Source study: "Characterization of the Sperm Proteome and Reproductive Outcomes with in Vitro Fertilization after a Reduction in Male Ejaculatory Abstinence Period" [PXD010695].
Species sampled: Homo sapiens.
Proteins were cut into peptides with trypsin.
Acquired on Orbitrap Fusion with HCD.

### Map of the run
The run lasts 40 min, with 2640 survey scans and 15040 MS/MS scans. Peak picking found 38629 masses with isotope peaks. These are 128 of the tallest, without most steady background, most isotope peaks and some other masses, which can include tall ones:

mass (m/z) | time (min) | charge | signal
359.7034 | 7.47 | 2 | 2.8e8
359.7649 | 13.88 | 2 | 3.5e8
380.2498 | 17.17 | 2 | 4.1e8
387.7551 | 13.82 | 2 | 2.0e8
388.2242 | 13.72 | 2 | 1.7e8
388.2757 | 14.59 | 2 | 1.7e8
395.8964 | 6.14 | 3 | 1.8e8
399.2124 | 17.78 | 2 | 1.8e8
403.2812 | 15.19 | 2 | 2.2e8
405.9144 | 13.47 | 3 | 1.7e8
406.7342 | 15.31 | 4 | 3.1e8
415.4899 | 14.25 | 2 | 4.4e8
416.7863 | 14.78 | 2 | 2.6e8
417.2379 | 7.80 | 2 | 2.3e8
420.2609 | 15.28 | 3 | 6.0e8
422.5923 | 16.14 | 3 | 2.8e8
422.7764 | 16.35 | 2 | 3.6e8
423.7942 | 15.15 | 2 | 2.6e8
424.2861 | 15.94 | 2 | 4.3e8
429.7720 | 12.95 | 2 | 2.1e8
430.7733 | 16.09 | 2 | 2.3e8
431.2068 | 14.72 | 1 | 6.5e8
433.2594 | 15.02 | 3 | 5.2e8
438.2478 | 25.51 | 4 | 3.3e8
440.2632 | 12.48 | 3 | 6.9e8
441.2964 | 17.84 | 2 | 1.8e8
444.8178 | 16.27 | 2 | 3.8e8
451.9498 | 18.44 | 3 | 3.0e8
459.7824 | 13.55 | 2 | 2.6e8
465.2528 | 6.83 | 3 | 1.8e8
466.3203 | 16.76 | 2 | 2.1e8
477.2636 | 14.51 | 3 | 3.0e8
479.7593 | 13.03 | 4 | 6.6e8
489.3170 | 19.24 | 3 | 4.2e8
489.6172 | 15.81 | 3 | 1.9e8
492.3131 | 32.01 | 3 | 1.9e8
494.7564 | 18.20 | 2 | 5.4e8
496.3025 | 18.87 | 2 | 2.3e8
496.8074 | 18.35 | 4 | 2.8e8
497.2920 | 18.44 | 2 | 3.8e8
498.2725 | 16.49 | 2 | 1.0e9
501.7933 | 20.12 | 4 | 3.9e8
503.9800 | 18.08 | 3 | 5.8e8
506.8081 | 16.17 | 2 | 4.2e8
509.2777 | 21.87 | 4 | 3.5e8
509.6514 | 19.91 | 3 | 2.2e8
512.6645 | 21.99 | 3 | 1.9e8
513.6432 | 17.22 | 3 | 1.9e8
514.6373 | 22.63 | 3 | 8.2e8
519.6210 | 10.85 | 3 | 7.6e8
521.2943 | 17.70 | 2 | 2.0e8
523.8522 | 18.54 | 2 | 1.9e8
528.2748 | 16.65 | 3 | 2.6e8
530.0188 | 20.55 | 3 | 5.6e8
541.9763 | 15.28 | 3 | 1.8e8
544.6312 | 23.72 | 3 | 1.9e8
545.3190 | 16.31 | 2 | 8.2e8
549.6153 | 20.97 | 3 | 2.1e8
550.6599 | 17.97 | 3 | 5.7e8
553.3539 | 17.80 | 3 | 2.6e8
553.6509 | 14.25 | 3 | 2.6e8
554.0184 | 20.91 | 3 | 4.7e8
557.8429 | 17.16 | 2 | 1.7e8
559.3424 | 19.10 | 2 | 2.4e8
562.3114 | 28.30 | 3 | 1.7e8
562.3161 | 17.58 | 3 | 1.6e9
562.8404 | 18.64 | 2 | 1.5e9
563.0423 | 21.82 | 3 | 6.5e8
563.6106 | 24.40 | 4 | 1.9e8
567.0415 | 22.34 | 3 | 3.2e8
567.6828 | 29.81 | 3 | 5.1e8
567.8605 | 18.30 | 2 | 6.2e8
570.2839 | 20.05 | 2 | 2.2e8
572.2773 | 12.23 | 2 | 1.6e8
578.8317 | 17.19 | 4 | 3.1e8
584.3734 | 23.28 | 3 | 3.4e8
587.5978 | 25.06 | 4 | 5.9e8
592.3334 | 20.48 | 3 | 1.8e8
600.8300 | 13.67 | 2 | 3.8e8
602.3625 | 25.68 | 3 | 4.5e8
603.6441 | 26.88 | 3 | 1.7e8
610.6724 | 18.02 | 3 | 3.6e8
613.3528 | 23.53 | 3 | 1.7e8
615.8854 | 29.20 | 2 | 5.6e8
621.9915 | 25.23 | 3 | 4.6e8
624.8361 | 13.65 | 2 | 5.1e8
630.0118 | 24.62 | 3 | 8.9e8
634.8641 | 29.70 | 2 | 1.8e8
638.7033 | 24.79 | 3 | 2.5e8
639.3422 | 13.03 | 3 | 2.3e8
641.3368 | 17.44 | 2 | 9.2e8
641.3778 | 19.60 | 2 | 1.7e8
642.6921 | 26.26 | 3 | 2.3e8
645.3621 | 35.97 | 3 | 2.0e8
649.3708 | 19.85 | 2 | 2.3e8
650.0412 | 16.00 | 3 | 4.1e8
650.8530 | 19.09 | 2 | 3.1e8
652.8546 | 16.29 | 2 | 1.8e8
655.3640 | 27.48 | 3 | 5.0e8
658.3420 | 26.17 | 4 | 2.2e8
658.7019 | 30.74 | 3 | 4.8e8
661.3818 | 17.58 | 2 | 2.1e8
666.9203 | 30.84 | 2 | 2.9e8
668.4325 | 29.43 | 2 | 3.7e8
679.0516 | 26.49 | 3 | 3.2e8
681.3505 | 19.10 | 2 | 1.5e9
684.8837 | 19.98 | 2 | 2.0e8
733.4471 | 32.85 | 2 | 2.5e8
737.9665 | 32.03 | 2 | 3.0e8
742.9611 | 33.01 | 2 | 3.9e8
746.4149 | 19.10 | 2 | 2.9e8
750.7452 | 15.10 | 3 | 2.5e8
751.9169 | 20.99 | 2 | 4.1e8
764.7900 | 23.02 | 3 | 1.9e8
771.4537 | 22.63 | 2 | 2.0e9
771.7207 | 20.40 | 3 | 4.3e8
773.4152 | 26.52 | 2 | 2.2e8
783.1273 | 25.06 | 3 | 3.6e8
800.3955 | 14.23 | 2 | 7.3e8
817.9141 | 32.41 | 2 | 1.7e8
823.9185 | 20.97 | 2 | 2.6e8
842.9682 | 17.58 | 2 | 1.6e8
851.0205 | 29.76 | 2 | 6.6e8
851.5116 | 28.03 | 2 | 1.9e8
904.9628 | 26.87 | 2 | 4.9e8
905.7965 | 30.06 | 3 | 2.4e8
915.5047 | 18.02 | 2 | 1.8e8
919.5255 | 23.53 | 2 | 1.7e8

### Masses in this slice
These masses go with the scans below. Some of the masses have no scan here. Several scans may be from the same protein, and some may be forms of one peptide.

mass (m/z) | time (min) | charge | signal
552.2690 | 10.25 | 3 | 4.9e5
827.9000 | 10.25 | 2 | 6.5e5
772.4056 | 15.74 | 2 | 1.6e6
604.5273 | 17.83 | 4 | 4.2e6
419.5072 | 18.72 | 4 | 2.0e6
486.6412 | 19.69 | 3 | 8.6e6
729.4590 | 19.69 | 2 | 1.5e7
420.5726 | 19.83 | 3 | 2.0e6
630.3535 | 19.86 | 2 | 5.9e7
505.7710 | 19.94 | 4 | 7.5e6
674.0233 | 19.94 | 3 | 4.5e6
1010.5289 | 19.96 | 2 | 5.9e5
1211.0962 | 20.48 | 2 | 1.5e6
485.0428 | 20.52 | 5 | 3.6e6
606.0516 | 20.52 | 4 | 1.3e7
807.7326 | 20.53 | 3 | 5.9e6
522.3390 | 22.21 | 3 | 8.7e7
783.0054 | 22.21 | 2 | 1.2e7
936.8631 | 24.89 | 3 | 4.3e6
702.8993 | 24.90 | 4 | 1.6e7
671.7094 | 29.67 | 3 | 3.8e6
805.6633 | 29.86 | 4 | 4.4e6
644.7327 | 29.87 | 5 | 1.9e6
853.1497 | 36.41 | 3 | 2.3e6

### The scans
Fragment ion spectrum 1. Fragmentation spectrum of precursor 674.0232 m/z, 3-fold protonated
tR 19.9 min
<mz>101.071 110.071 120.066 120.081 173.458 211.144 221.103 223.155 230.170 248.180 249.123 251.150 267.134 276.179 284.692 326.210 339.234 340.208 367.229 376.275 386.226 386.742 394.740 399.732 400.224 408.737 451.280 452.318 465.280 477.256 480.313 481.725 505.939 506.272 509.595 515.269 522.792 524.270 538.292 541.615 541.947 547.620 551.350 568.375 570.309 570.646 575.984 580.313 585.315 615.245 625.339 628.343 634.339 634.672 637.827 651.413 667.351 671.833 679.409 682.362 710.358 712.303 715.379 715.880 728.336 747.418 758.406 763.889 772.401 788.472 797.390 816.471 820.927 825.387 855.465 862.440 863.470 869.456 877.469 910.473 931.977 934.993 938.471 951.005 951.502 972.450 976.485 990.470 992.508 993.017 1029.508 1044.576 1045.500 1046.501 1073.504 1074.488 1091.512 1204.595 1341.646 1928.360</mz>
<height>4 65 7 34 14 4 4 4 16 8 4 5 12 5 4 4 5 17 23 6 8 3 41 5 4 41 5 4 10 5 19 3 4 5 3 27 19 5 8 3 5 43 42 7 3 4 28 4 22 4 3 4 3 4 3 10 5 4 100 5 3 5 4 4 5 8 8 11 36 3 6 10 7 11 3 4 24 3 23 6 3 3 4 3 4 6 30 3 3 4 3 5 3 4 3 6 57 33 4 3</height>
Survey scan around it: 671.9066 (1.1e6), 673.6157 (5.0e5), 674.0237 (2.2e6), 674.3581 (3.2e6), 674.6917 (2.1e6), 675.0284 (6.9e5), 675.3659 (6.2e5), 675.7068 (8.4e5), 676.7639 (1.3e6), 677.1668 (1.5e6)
Annotated peaks:
120.066 → y1
267.134 → y2
747.418 → y6
862.440 → y7
976.485 → y8
1091.512 → y9
1204.595 → y10
1341.646 → y11
367.229 → b1
480.313 → b2
551.350 → b3
276.179 → b3++
679.409 → b4
340.208 → b4++
816.471 → b5
408.737 → b5++
465.280 → b6++
1044.576 → b7
522.792 → b7++
715.379 → b10++
772.401 → b11++
820.927 → b12++
877.469 → b13++
951.005 → b14++
249.123 → y2-H2O
1073.504 → y9-H2O
1074.488 → y9-NH3
399.732 → b5-H2O++
400.224 → b5-NH3++
763.889 → b11-NH3++
339.234 → a1
452.318 → a2
651.413 → a4
788.472 → a5
211.144 → int(PL)
223.155 → int(HL-CO)
251.150 → int(HL)
101.071 → imm(Q)
110.071 → imm(H)
120.081 → imm(F)
230.170 → whole tag
715.880 → b10++ isotope
951.502 → b14++ isotope
Candidate peptides:
1) (tmt)-HLAQHLN(deam)NDRNPLFT (99%)
From: Semenogelin-1 (SEMG1, P04279)

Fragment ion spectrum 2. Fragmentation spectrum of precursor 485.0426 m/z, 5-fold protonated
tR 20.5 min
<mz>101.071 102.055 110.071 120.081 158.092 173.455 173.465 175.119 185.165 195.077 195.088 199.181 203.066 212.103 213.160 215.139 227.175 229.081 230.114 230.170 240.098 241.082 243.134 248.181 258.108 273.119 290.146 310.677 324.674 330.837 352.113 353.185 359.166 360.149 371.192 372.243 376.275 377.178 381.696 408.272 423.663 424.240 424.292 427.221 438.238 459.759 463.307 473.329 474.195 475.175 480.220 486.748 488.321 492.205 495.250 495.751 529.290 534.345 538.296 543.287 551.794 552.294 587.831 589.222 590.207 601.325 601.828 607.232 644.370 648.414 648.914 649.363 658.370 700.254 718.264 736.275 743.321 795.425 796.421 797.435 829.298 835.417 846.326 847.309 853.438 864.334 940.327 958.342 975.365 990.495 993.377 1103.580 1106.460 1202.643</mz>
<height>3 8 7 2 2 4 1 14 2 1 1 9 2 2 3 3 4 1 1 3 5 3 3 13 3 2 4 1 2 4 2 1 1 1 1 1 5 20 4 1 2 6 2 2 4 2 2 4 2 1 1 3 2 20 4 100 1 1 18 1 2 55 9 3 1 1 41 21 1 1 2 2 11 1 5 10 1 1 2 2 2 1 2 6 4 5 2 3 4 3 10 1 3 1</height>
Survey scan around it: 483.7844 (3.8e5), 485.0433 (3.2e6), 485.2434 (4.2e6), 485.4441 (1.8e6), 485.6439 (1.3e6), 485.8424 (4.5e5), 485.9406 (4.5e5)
Annotated peaks:
175.119 → y1
290.146 → y2
377.178 → y3
492.205 → y4
607.232 → y5
736.275 → y6
864.334 → y7
993.377 → y8
1106.460 → y9
324.674 → b4++
353.185 → b5++
381.696 → b6++
438.238 → b7++
990.495 → b8
495.751 → b8++
330.837 → b8+++
1103.580 → b9
552.294 → b9++
1202.643 → b10
601.828 → b10++
658.370 → b11++
158.092 → y1-NH3
273.119 → y2-NH3
359.166 → y3-H2O
360.149 → y3-NH3
474.195 → y4-H2O
475.175 → y4-NH3
589.222 → y5-H2O
590.207 → y5-NH3
718.264 → y6-H2O
846.326 → y7-H2O
847.309 → y7-NH3
423.663 → y7-H2O++
975.365 → y8-H2O
486.748 → b8-H2O++
543.287 → b9-H2O++
649.363 → b11-H2O++
185.165 → int(IV-CO)
195.088 → int(HG)
199.181 → int(II-CO)
203.066 → int(DS)
213.160 → int(IV)
215.139 → int(IE-CO)
227.175 → int(II)
230.114 → int(EQ-CO)
240.098 → int(EQ-H2O)
243.134 → int(IE)
258.108 → int(EQ)
371.192 → int(IEQ)
101.071 → imm(Q)
102.055 → imm(E)
110.071 → imm(H)
230.170 → whole tag
Candidate peptides:
1) (tmt)-HGSHGGLDIVIIEQEDDSDR (99%)
From: Semenogelin-1 (SEMG1, P04279)

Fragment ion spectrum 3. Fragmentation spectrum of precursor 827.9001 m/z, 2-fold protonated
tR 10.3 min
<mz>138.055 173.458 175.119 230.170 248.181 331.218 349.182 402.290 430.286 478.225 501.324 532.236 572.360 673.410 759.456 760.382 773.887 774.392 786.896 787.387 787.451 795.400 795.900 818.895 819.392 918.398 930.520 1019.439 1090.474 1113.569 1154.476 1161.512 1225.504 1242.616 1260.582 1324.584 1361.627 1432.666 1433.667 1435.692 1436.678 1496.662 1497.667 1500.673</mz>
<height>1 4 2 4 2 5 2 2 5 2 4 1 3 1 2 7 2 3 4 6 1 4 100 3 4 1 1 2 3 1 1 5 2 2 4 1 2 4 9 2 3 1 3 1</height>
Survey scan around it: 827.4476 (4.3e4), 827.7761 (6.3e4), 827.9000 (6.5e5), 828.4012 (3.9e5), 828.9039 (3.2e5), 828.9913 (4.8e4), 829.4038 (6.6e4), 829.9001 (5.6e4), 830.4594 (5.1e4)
Annotated peaks:
175.119 → y1
349.182 → y3
478.225 → y4
1154.476 → y10
1225.504 → y11
1324.584 → y12
331.218 → b1
430.286 → b2
501.324 → b3
572.360 → b4
673.410 → b5
787.451 → b6
1019.439 → y9-CH4SO
1090.474 → y10-CH4SO
1161.512 → y11-CH4SO
1260.582 → y12-CH4SO
1113.569 → b9-CH4SO
1242.616 → b10-CH4SO
402.290 → a2
759.456 → a6
795.900 → p-CH4SO++
818.895 → p-H2O++
819.392 → p-NH3++
230.170 → whole tag
Candidate peptides:
1) (tmt)-TVAATNM(ox)NEESSR (99%)
From: Kinesin-like protein KIF13B (KIF13B, Q9NQT8) (or a close relative)

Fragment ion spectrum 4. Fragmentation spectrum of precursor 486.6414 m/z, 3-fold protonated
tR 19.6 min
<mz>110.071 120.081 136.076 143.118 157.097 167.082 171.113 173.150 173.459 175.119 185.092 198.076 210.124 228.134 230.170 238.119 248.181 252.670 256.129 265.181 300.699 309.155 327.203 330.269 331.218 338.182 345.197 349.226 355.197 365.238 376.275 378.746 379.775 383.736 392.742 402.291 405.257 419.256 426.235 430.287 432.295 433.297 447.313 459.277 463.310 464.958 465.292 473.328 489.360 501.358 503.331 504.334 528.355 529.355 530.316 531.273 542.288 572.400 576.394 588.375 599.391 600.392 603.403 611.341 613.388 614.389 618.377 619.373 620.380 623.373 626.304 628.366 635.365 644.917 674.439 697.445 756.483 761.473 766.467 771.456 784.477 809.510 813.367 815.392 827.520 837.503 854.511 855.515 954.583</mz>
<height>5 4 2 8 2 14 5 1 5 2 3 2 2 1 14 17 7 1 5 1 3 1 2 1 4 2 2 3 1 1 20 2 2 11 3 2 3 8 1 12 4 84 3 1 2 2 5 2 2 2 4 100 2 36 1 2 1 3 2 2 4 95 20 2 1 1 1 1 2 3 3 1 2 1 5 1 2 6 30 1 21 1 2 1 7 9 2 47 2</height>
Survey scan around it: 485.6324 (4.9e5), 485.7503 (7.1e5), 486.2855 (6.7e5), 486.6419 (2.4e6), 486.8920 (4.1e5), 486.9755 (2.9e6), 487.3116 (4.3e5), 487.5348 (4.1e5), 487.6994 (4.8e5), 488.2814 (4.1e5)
Annotated peaks:
376.275 → y1
433.297 → y2
504.334 → y3
252.670 → y3++
603.403 → y4
674.439 → y5
761.473 → y6
331.218 → b1
430.287 → b2
529.355 → b3
600.392 → b4
697.445 → b5
784.477 → b6
855.515 → b7
954.583 → b8
766.467 → b6-H2O
837.503 → b7-H2O
402.291 → a2
501.358 → a3
572.400 → a4
756.483 → a6
827.520 → a7
143.118 → int(VA-CO)
157.097 → int(PS-CO)
167.082 → int(PS-H2O)
171.113 → int(VA)
185.092 → int(PS)
228.134 → int(VAG)
238.119 → int(APS-H2O)
256.129 → int(APS)
355.197 → int(VAPS)
426.235 → int(PSAVA)
230.170 → whole tag
Candidate peptides:
1) (tmt)-TVVAPSAVAGK(tmt) (99%)
From: NADH dehydrogenase [ubiquinone] 1 beta subcomplex subunit 11, mitochondrial (NDUFB11, Q9NX14)

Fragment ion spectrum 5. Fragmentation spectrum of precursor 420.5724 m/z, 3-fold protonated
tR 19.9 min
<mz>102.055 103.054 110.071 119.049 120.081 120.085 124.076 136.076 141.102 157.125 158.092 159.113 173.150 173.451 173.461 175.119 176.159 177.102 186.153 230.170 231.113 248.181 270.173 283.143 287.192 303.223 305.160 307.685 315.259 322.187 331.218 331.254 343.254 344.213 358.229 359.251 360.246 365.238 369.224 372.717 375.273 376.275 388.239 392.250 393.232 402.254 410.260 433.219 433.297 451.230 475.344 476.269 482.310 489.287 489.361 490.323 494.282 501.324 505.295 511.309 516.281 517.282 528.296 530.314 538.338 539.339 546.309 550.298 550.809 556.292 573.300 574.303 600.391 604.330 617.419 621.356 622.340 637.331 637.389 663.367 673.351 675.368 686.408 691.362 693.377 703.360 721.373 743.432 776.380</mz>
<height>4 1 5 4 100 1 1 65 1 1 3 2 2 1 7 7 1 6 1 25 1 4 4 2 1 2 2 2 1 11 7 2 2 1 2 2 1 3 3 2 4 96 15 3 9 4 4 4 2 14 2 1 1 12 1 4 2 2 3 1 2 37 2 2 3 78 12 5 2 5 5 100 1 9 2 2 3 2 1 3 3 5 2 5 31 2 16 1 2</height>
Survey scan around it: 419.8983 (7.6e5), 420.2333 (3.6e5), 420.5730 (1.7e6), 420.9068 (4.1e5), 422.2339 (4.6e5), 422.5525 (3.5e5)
Annotated peaks:
376.275 → y1
539.339 → y2
270.173 → y2++
686.408 → y3
743.432 → y4
331.218 → b1
388.239 → b2
517.282 → b3
574.303 → b4
721.373 → b5
359.251 → y1-NH3
556.292 → b4-H2O
703.360 → b5-H2O
303.223 → a1
360.246 → a2
489.287 → a3
546.309 → a4
693.377 → a5
102.055 → imm(E)
120.081 → imm(F)
136.076 → imm(Y)
230.170 → whole tag
Candidate peptides:
1) (tmt)-TGEGFYK(tmt) (99%)
From: Hydroxyacyl-coenzyme A dehydrogenase, mitochondrial (HADH, Q16836)

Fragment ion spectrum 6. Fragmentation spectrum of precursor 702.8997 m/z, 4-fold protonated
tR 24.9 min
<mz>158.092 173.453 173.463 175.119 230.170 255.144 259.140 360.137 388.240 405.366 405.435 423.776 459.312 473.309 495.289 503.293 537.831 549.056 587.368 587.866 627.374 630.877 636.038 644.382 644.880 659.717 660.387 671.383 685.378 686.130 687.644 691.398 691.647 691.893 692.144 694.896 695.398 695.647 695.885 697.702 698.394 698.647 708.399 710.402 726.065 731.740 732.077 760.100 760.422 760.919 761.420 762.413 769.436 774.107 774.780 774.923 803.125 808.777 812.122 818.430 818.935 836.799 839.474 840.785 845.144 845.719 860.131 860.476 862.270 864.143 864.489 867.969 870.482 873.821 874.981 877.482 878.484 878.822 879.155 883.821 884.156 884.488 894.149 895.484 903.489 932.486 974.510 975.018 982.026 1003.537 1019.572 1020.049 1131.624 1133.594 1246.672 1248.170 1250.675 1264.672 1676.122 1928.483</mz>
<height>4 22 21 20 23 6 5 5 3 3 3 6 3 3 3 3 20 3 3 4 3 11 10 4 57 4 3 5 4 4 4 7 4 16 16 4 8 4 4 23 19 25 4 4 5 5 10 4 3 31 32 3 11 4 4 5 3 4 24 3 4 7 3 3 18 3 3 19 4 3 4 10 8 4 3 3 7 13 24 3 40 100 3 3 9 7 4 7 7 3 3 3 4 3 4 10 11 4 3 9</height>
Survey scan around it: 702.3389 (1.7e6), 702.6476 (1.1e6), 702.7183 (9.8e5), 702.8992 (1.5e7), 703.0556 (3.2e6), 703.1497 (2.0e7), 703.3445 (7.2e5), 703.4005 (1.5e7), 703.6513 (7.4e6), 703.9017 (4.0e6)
Annotated peaks:
175.119 → y1
503.293 → y4
903.489 → y8
630.877 → y9++
695.398 → y10++
760.919 → y11++
818.430 → y12++
867.969 → y13++
932.486 → y14++
982.026 → y15++
774.107 → y16+++
836.799 → y18+++
388.240 → b2
423.776 → b4++
473.309 → b5++
537.831 → b6++
587.368 → b7++
644.880 → b8++
710.402 → b9++
774.923 → b10++
636.038 → b11+++
659.717 → b12+++
731.740 → b14+++
769.436 → b15+++
812.122 → b16+++
845.144 → b17+++
878.822 → b18+++
158.092 → y1-NH3
259.140 → y2-NH3
698.394 → p-H2O++++
698.647 → p-NH3++++
230.170 → whole tag
587.866 → b7++ isotope
732.077 → b14+++ isotope
761.420 → y11++ isotope
818.935 → y12++ isotope
879.155 → b18+++ isotope
Candidate peptides:
1) (tmt)-ASTK(tmt)VEVDMEK(tmt)AESLQVTR (99%)
From: Vesicle-fusing ATPase (NSF, P46459)

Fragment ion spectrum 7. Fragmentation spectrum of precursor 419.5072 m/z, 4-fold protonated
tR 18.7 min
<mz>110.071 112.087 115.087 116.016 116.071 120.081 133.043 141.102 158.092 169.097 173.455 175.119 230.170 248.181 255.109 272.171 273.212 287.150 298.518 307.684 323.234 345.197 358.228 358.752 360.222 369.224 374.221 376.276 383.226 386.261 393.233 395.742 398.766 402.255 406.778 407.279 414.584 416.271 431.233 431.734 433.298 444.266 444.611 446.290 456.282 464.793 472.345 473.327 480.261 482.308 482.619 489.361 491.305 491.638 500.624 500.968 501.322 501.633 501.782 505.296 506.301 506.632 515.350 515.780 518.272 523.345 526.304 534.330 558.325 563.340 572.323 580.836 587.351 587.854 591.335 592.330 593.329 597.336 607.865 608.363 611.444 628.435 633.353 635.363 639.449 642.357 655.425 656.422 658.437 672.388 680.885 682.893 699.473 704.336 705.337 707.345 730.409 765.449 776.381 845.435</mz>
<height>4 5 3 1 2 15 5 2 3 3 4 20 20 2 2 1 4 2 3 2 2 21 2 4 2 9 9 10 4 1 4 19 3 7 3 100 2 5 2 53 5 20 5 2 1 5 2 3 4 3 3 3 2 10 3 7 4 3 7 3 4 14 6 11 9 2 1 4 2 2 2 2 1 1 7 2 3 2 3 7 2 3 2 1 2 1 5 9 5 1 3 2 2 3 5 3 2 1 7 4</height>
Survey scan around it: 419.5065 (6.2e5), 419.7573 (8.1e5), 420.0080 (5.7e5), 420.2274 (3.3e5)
Annotated peaks:
175.119 → y1
323.234 → y3++
358.752 → y4++
407.279 → y5++
464.793 → y6++
345.197 → b1
444.266 → b2
591.335 → b3
374.221 → b4++
431.734 → b5++
480.261 → b6++
515.780 → b7++
572.323 → b8++
500.968 → b9+++
158.092 → y1-NH3
515.350 → y2-NH3
628.435 → y3-NH3
699.473 → y4-NH3
398.766 → y5-NH3++
456.282 → y6-NH3++
534.330 → y7-NH3++
607.865 → y8-NH3++
730.409 → b4-NH3
845.435 → b5-NH3
416.271 → a2
563.340 → a3
141.102 → int(PA-CO)
169.097 → int(PA)
518.272 → int(VFRD)
112.087 → imm(R-NH3)
120.081 → imm(F)
230.170 → whole tag
Candidate peptides:
1) (tmt)-DVFRDPALK(tmt)R (99%)
From: Large ribosomal subunit protein eL27 (RPL27, P61353)

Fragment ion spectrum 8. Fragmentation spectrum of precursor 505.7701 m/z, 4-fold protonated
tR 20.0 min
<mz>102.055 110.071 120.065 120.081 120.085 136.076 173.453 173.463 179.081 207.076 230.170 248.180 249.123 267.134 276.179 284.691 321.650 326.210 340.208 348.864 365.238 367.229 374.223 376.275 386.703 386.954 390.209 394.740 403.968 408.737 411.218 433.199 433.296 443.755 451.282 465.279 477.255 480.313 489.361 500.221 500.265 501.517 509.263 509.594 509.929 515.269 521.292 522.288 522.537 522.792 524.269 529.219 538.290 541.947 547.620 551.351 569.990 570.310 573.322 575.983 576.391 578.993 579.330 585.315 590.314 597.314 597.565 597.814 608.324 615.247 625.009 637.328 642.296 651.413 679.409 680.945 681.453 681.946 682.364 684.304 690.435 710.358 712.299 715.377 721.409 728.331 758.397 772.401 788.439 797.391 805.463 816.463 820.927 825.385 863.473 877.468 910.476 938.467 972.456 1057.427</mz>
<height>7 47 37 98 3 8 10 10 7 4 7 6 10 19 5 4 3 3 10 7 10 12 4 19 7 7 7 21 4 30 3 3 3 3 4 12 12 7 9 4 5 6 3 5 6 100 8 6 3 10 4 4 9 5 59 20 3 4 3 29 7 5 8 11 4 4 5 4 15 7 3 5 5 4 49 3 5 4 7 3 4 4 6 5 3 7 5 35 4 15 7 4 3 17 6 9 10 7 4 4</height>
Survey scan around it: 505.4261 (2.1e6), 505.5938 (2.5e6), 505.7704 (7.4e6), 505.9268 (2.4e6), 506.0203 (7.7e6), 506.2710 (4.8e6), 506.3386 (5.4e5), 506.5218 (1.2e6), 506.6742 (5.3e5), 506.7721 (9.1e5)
The same neutral mass as scan 1, at another charge and at about the same time. Recurring here: scan 1's b6++, b7++, b10++, b11++, b12++, b13++, y1 and y2.
Annotated peaks:
120.065 → y1
267.134 → y2
367.229 → b1
480.313 → b2
551.351 → b3
276.179 → b3++
679.409 → b4
340.208 → b4++
816.463 → b5
408.737 → b5++
465.279 → b6++
522.792 → b7++
348.864 → b7+++
637.328 → b9++
715.377 → b10++
477.255 → b10+++
772.401 → b11++
515.269 → b11+++
820.927 → b12++
547.620 → b12+++
877.468 → b13++
585.315 → b13+++
102.055 → y1-H2O
249.123 → y2-H2O
651.413 → a4
501.517 → p-NH3++++
500.221 → int(NDRN)
110.071 → imm(H)
120.081 → imm(F)
230.170 → whole tag
Candidate peptides:
1) (tmt)-HLAQHLN(deam)NDRNPLFT (95%)
From: Semenogelin-1 (SEMG1, P04279)

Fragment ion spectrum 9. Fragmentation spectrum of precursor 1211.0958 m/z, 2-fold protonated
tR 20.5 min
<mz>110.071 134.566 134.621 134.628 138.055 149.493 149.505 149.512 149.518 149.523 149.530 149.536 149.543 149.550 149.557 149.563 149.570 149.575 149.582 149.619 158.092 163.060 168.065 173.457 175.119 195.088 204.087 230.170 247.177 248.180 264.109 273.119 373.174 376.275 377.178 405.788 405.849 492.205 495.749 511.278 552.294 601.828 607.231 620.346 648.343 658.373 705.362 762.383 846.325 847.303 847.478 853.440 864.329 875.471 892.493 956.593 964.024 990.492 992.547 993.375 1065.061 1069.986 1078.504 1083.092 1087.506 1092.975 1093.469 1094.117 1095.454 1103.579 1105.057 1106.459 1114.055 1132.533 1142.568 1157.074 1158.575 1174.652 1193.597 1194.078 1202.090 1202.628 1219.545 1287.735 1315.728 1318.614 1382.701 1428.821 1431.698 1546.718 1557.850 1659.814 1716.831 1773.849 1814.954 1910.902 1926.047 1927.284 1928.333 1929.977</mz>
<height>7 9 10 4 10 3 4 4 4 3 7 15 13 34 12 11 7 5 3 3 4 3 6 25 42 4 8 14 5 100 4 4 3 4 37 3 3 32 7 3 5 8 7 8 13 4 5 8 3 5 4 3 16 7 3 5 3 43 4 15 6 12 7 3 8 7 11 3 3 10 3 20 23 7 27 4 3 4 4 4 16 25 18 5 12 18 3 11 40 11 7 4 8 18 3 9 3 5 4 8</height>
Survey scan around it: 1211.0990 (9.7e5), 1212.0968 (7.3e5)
The same neutral mass as scan 2, in a different charge state and at about the same time. Shared peaks include scan 2's b11++, y1, y3, y4, y5, y7, y8 and y9.
Annotated peaks:
175.119 → y1
377.178 → y3
492.205 → y4
607.231 → y5
864.329 → y7
993.375 → y8
1106.459 → y9
1219.545 → y10
1318.614 → y11
1431.698 → y12
1546.718 → y13
1659.814 → y14
1716.831 → y15
1773.849 → y16
1910.902 → y17
511.278 → b3
648.343 → b4
705.362 → b5
762.383 → b6
875.471 → b7
990.492 → b8
1103.579 → b9
601.828 → b10++
1315.728 → b11
658.373 → b11++
1428.821 → b12
1557.850 → b13
1814.954 → b15
1929.977 → b16
158.092 → y1-NH3
273.119 → y2-NH3
846.325 → y7-H2O
847.303 → y7-NH3
620.346 → a4
847.478 → a7
1287.735 → a11
1202.090 → p-H2O++
195.088 → int(HG)
110.071 → imm(H)
230.170 → whole tag
Candidate peptides:
1) (tmt)-HGSHGGLDIVIIEQEDDSDR (99%)
From: Semenogelin-1 (SEMG1, P04279)

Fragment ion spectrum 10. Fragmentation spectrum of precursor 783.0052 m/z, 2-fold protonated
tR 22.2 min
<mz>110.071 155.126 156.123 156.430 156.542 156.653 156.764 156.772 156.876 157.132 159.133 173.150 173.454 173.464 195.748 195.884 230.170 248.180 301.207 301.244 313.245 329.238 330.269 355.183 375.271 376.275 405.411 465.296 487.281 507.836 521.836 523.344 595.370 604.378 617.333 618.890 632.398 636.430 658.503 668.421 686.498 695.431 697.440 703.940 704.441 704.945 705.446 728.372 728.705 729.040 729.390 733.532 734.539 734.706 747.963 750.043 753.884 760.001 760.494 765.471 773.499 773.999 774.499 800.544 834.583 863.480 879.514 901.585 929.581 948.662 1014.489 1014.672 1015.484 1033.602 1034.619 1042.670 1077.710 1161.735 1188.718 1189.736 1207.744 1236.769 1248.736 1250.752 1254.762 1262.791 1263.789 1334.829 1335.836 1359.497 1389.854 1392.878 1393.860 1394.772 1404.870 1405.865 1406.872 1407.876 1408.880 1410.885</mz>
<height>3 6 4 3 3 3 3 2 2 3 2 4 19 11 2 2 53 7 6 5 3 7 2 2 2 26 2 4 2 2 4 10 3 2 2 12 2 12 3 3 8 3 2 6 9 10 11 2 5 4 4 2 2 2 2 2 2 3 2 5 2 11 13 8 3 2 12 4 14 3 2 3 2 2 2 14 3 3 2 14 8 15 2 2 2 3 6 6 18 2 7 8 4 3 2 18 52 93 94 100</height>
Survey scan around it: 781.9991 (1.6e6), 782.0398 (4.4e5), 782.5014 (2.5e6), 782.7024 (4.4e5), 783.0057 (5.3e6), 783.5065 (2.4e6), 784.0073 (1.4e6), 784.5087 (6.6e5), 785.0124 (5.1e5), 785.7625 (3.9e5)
Annotated peaks:
376.275 → y1
523.344 → y2
636.430 → y3
765.471 → y4
879.514 → y5
1236.769 → y6
618.890 → y6++
329.238 → b1
686.498 → b2
800.544 → b3
929.581 → b4
465.296 → b4++
1042.670 → b5
521.836 → b5++
1189.736 → b6
595.370 → b6++
301.244 → a1
658.503 → a2
901.585 → a4
1014.672 → a5
1161.735 → a6
773.999 → p-H2O++
774.499 → p-NH3++
230.170 → whole tag
Candidate peptides:
1) (tmt)-VK(tmt)NELFK(tmt) (99%)
From: Hydroxyacyl-coenzyme A dehydrogenase, mitochondrial (HADH, Q16836)

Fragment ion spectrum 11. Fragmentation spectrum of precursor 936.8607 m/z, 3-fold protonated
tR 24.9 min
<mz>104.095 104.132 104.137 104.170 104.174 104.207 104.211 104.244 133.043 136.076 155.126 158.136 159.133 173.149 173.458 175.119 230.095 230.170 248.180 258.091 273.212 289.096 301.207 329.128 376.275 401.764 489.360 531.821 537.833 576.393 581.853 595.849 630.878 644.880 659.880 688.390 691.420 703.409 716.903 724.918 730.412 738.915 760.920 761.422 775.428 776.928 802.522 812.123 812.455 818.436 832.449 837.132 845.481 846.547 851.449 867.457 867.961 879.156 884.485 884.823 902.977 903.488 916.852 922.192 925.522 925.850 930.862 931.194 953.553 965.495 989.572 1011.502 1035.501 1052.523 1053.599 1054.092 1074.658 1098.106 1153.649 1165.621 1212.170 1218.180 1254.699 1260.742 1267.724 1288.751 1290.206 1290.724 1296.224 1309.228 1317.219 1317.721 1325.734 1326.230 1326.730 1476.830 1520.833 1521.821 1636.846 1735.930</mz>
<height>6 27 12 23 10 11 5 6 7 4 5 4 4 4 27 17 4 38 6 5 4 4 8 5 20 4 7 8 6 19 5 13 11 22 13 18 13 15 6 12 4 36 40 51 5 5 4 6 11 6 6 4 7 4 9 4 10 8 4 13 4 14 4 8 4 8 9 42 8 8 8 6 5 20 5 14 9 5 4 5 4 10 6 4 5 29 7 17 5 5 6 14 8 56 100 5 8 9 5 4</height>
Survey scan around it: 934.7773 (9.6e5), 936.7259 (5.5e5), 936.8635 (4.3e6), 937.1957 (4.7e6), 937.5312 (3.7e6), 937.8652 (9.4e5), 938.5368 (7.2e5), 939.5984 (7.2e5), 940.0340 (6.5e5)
Same neutral mass as scan 6, in a different charge state and at about the same time. The peaks in common include that scan's b6++, b8++, y1, y8, y9++, y11++, y12++ and y13++.
Annotated peaks:
175.119 → y1
703.409 → y6
832.449 → y7
903.488 → y8
1260.742 → y9
630.878 → y9++
1520.833 → y11
760.920 → y11++
818.436 → y12++
867.961 → y13++
1254.699 → y18++
301.207 → b1
846.547 → b4
1074.658 → b6
537.833 → b6++
1288.751 → b8
644.880 → b8++
953.553 → b11++
1053.599 → b13++
1153.649 → b15++
1317.721 → b18++
1309.228 → b18-NH3++
273.212 → a1
930.862 → p-H2O+++
931.194 → p-NH3+++
230.170 → whole tag
761.422 → y11++ isotope
Candidate peptides:
1) (tmt)-ASTK(tmt)VEVDMEK(tmt)AESLQVTR (99%)
From: Vesicle-fusing ATPase (NSF, P46459)

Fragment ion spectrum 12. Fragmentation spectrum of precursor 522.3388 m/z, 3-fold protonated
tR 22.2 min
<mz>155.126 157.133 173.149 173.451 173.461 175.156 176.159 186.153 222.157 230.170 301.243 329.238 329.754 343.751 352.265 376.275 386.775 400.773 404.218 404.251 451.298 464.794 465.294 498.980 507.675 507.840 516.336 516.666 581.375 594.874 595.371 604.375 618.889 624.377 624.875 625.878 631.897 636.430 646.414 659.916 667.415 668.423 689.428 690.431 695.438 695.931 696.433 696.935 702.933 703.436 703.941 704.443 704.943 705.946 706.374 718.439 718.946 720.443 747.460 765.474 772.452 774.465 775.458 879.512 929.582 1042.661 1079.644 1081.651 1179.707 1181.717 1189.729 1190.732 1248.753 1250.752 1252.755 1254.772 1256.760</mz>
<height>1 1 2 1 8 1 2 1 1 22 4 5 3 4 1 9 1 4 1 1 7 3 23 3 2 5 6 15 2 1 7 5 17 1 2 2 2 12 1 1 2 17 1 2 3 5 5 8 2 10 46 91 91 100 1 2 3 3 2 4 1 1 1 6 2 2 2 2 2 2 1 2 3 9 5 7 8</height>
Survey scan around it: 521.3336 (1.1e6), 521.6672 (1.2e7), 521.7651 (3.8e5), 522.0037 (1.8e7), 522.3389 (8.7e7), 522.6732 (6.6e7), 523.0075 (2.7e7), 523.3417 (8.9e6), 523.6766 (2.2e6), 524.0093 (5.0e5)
The same neutral mass as scan 10, at another charge and at about the same time. Shared peaks include scan 10's b5, b6, b6++, y1, y3, y4, y5 and y6++.
Annotated peaks:
376.275 → y1
636.430 → y3
765.474 → y4
879.512 → y5
618.889 → y6++
329.238 → b1
343.751 → b2++
400.773 → b3++
929.582 → b4
465.294 → b4++
1042.661 → b5
1189.729 → b6
595.371 → b6++
747.460 → y4-H2O
301.243 → a1
516.336 → p-H2O+++
516.666 → p-NH3+++
230.170 → whole tag
1190.732 → b6 isotope
Candidate peptides:
1) (tmt)-VK(tmt)NELFK(tmt) (99%)
From: Hydroxyacyl-coenzyme A dehydrogenase, mitochondrial (HADH, Q16836)

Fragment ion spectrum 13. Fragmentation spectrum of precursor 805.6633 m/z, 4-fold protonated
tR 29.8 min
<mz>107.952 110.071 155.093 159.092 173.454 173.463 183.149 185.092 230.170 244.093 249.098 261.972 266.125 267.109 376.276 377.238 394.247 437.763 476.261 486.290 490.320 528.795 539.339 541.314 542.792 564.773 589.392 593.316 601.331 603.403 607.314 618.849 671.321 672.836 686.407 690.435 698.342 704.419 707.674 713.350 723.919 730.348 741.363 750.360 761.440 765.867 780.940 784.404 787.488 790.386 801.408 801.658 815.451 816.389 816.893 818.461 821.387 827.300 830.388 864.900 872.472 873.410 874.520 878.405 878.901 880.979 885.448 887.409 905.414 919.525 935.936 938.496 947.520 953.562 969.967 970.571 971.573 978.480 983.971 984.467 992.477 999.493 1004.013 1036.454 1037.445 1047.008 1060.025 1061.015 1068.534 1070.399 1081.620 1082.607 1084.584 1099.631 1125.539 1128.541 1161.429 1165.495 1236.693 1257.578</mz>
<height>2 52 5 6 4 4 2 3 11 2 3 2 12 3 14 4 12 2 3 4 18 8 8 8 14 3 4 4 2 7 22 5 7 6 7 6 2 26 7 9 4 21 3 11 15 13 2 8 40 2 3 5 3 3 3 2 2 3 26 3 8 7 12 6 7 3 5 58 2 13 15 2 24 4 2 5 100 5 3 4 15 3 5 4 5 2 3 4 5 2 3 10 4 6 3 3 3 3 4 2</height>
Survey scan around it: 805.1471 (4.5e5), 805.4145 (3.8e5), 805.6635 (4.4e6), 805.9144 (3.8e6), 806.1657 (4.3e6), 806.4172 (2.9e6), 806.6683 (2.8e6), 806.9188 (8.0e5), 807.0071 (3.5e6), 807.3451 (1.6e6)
Annotated peaks:
376.276 → y1
603.403 → y3
690.435 → y4
787.488 → y5
394.247 → y5++
874.520 → y6
437.763 → y6++
971.573 → y7
486.290 → y7++
1099.631 → y8
1236.693 → y9
618.849 → y9++
723.919 → y11++
780.940 → y12++
880.979 → y14++
938.496 → y15++
1004.013 → y16++
1068.534 → y17++
377.238 → b1
490.320 → b2
589.392 → b3
704.419 → b4
761.440 → b5
947.520 → b6
1084.584 → b7
542.792 → b7++
607.314 → b8++
672.836 → b9++
730.348 → b10++
765.867 → b11++
830.388 → b12++
887.409 → b13++
935.936 → b14++
992.477 → b15++
1061.015 → b16++
707.674 → b16+++
750.360 → b17+++
953.562 → y7-H2O
1081.620 → y8-H2O
1082.607 → y8-NH3
541.314 → y8-H2O++
872.472 → y14-NH3++
1060.025 → y17-NH3++
1128.541 → y18-NH3++
686.407 → b4-H2O
821.387 → b12-H2O++
878.405 → b13-H2O++
878.901 → b13-NH3++
983.971 → b15-NH3++
919.525 → a6
801.408 → p-NH3++++
185.092 → int(PS)
244.093 → int(EN)
249.098 → int(HE-H2O)
266.125 → int(HQ)
267.109 → int(HE)
476.261 → int(PLHQ)
110.071 → imm(H)
159.092 → imm(W)
230.170 → whole tag
801.658 → p-NH3++++ isotope
984.467 → b15-NH3++ isotope
Candidate peptides:
1) (tmt)-FIVDGWHEMDAENPLHQPSPSLNK(tmt) (99%)
From: Hydroxyacyl-coenzyme A dehydrogenase, mitochondrial (HADH, Q16836)

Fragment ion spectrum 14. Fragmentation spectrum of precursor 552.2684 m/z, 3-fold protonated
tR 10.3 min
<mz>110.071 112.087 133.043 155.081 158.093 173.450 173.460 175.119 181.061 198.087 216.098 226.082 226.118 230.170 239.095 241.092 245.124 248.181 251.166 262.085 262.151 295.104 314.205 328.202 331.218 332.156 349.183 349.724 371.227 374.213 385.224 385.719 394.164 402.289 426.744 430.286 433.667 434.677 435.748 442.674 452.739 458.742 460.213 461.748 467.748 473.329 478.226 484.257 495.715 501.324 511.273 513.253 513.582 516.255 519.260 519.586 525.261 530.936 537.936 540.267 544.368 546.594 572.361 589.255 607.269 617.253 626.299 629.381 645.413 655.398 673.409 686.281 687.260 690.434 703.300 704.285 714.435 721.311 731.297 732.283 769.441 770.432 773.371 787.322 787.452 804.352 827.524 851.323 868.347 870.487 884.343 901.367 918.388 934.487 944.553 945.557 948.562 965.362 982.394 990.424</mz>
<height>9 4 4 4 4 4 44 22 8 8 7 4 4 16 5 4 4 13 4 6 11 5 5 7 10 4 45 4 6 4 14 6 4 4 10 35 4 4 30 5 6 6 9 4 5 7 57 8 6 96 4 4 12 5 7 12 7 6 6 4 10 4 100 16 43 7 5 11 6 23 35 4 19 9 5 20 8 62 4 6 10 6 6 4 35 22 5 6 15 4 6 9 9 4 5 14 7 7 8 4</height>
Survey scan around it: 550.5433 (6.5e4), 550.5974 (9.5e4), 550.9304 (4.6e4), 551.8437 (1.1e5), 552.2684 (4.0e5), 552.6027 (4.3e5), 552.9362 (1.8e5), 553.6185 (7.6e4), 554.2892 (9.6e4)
The same neutral mass as scan 3, at another charge and at about the same time. Shared peaks include scan 3's b2, b3, b4, b5, b6, y1, y3 and y4.
Annotated peaks:
175.119 → y1
262.151 → y2
349.183 → y3
478.226 → y4
607.269 → y5
721.311 → y6
868.347 → y7
434.677 → y7++
982.394 → y8
331.218 → b1
430.286 → b2
501.324 → b3
572.361 → b4
673.409 → b5
787.452 → b6
934.487 → b7
158.093 → y1-NH3
245.124 → y2-NH3
332.156 → y3-NH3
460.213 → y4-H2O
589.255 → y5-H2O
703.300 → y6-H2O
704.285 → y6-NH3
804.352 → y7-CH4SO
851.323 → y7-NH3
918.388 → y8-CH4SO
965.362 → y8-NH3
655.398 → b5-H2O
769.441 → b6-H2O
770.432 → b6-NH3
870.487 → b7-CH4SO
402.289 → a2
473.329 → a3
544.368 → a4
645.413 → a5
530.936 → p-CH4SO+++
546.594 → p-NH3+++
198.087 → int(TN-H2O)
216.098 → int(TN)
262.085 → int(NM(ox))
112.087 → imm(R-NH3)
230.170 → whole tag
Candidate peptides:
1) (tmt)-TVAATNM(ox)NEESSR (99%)
From: Kinesin-like protein KIF13B (KIF13B, Q9NQT8) (or a close relative)

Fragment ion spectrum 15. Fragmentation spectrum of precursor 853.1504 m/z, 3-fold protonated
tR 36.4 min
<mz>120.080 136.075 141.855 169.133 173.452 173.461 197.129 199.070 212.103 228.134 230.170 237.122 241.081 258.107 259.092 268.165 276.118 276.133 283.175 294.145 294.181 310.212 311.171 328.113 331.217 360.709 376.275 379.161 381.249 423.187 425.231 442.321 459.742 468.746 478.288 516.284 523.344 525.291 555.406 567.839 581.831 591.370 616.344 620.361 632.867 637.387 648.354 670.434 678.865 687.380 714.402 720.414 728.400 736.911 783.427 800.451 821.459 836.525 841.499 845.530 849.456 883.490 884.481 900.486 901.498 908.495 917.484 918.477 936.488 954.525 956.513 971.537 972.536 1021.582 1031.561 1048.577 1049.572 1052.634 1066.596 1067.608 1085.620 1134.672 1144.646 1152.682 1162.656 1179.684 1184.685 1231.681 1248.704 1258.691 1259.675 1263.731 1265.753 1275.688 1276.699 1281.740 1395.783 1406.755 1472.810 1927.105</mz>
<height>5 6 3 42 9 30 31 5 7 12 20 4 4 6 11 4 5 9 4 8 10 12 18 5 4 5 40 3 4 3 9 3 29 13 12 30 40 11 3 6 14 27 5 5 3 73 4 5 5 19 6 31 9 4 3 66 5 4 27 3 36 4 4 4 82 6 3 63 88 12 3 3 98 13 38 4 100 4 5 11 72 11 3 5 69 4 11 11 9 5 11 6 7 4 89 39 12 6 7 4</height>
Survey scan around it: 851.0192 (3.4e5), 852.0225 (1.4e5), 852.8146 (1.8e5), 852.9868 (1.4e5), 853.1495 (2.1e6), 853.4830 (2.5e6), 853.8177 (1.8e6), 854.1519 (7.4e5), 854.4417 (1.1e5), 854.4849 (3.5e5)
Annotated peaks:
376.275 → y1
523.344 → y2
637.387 → y3
800.451 → y4
901.498 → y5
972.536 → y6
1085.620 → y7
1184.685 → y8
1281.740 → y9
1395.783 → y10
331.217 → b1
478.288 → b2
591.370 → b3
720.414 → b4
849.456 → b5
936.488 → b6
1049.572 → b7
1162.656 → b8
1276.699 → b9
1472.810 → b11
620.361 → y3-NH3
783.427 → y4-NH3
883.490 → y5-H2O
954.525 → y6-H2O
1067.608 → y7-H2O
1263.731 → y9-H2O
918.477 → b6-H2O
1031.561 → b7-H2O
1144.646 → b8-H2O
1258.691 → b9-H2O
1259.675 → b9-NH3
821.459 → a5
908.495 → a6
1021.582 → a7
1248.704 → a9
169.133 → int(PV-CO)
197.129 → int(PV)
212.103 → int(NP)
228.134 → int(LN)
241.081 → int(EE-H2O)
259.092 → int(EE)
310.212 → int(PVI)
311.171 → int(NPV)
379.161 → int(TYN)
381.249 → int(PVIA)
120.080 → imm(F)
136.075 → imm(Y)
230.170 → whole tag
Candidate peptides:
1) (tmt)-TFIEESLLNPVIATYNFK(tmt) (99%)
From: Protein STPG4 (STPG4, Q8N801)

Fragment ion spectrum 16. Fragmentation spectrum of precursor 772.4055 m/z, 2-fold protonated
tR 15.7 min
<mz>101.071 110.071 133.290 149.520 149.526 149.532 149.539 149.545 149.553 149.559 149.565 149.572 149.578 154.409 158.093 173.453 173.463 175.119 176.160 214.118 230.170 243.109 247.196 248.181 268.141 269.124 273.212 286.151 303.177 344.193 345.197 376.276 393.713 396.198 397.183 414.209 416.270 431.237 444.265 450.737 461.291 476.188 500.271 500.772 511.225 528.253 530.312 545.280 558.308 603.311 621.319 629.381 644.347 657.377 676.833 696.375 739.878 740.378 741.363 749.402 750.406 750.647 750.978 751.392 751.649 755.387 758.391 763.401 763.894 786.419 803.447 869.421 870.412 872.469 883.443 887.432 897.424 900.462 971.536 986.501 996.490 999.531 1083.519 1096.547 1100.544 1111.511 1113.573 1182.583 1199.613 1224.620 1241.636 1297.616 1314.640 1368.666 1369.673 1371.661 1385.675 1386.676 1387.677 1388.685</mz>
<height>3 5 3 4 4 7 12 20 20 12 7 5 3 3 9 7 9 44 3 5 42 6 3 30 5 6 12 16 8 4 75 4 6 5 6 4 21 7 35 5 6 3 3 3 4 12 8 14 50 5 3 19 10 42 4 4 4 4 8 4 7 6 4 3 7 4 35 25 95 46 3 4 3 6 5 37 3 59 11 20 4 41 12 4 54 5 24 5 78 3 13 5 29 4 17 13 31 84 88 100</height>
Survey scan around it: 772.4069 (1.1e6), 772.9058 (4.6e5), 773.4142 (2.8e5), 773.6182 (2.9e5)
Annotated peaks:
175.119 → y1
303.177 → y2
431.237 → y3
545.280 → y4
644.347 → y5
758.391 → y6
887.432 → y7
986.501 → y8
1100.544 → y9
1199.613 → y10
345.197 → b1
444.265 → b2
558.308 → b3
657.377 → b4
786.419 → b5
900.462 → b6
999.531 → b7
1113.573 → b8
1241.636 → b9
158.093 → y1-NH3
286.151 → y2-NH3
414.209 → y3-NH3
528.253 → y4-NH3
741.363 → y6-NH3
869.421 → y7-H2O
870.412 → y7-NH3
1083.519 → y9-NH3
1182.583 → y10-NH3
883.443 → b6-NH3
1096.547 → b8-NH3
416.270 → a2
530.312 → a3
629.381 → a4
872.469 → a6
971.536 → a7
763.401 → p-H2O++
763.894 → p-NH3++
214.118 → int(VN)
243.109 → int(NQ)
101.071 → imm(Q)
230.170 → whole tag
Candidate peptides:
1) (tmt)-DVNVENVNQQR (99%)
From: Microsomal triglyceride transfer protein large subunit (MTTP, P55157)

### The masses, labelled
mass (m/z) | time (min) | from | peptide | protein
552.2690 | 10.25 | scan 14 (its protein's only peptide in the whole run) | (tmt)-TVAATNM(ox)NEESSR | KIF13B (or a close relative) (rests on one peptide)
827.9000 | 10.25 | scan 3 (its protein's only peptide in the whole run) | (tmt)-TVAATNM(ox)NEESSR | KIF13B (or a close relative) (rests on one peptide)
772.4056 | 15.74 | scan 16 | (tmt)-DVNVENVNQQR | MTTP
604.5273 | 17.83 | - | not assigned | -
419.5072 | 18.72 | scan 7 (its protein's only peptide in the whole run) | (tmt)-DVFRDPALK(tmt)R | RPL27 (rests on one peptide)
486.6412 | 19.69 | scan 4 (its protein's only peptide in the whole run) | (tmt)-TVVAPSAVAGK(tmt) | NDUFB11 (rests on one peptide)
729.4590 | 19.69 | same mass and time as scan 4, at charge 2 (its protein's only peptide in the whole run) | (tmt)-TVVAPSAVAGK(tmt) | NDUFB11 (rests on one peptide)
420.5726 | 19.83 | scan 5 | (tmt)-TGEGFYK(tmt) | HADH
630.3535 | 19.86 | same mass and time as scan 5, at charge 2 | (tmt)-TGEGFYK(tmt) | HADH
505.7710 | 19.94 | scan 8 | (tmt)-HLAQHLN(deam)NDRNPLFT | SEMG1
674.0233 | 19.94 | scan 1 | (tmt)-HLAQHLN(deam)NDRNPLFT | SEMG1
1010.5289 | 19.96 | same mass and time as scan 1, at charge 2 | (tmt)-HLAQHLN(deam)NDRNPLFT | SEMG1
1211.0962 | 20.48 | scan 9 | (tmt)-HGSHGGLDIVIIEQEDDSDR | SEMG1
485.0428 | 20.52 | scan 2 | (tmt)-HGSHGGLDIVIIEQEDDSDR | SEMG1
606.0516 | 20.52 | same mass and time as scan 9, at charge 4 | (tmt)-HGSHGGLDIVIIEQEDDSDR | SEMG1
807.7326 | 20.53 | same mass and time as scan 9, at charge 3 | (tmt)-HGSHGGLDIVIIEQEDDSDR | SEMG1
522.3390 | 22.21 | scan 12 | (tmt)-VK(tmt)NELFK(tmt) | HADH
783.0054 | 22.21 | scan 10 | (tmt)-VK(tmt)NELFK(tmt) | HADH
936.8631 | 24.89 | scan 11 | (tmt)-ASTK(tmt)VEVDMEK(tmt)AESLQVTR | NSF
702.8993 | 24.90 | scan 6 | (tmt)-ASTK(tmt)VEVDMEK(tmt)AESLQVTR | NSF
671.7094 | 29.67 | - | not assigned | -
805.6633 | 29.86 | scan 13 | (tmt)-FIVDGWHEMDAENPLHQPSPSLNK(tmt) | HADH
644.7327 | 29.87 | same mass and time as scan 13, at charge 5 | (tmt)-FIVDGWHEMDAENPLHQPSPSLNK(tmt) | HADH
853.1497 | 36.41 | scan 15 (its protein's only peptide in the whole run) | (tmt)-TFIEESLLNPVIATYNFK(tmt) | STPG4 (rests on one peptide)

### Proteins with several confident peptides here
- Scans 1, 2, 8 and 9: 2 peptides of Semenogelin-1 (SEMG1, P04279). These scans cover residues 428-462 of its 462 residues.
- Scans 5, 10, 12 and 13: 3 peptides of Hydroxyacyl-coenzyme A dehydrogenase, mitochondrial (HADH, Q16836). These scans cover residues 126-132, 272-295 and 306-312 of its 314 residues.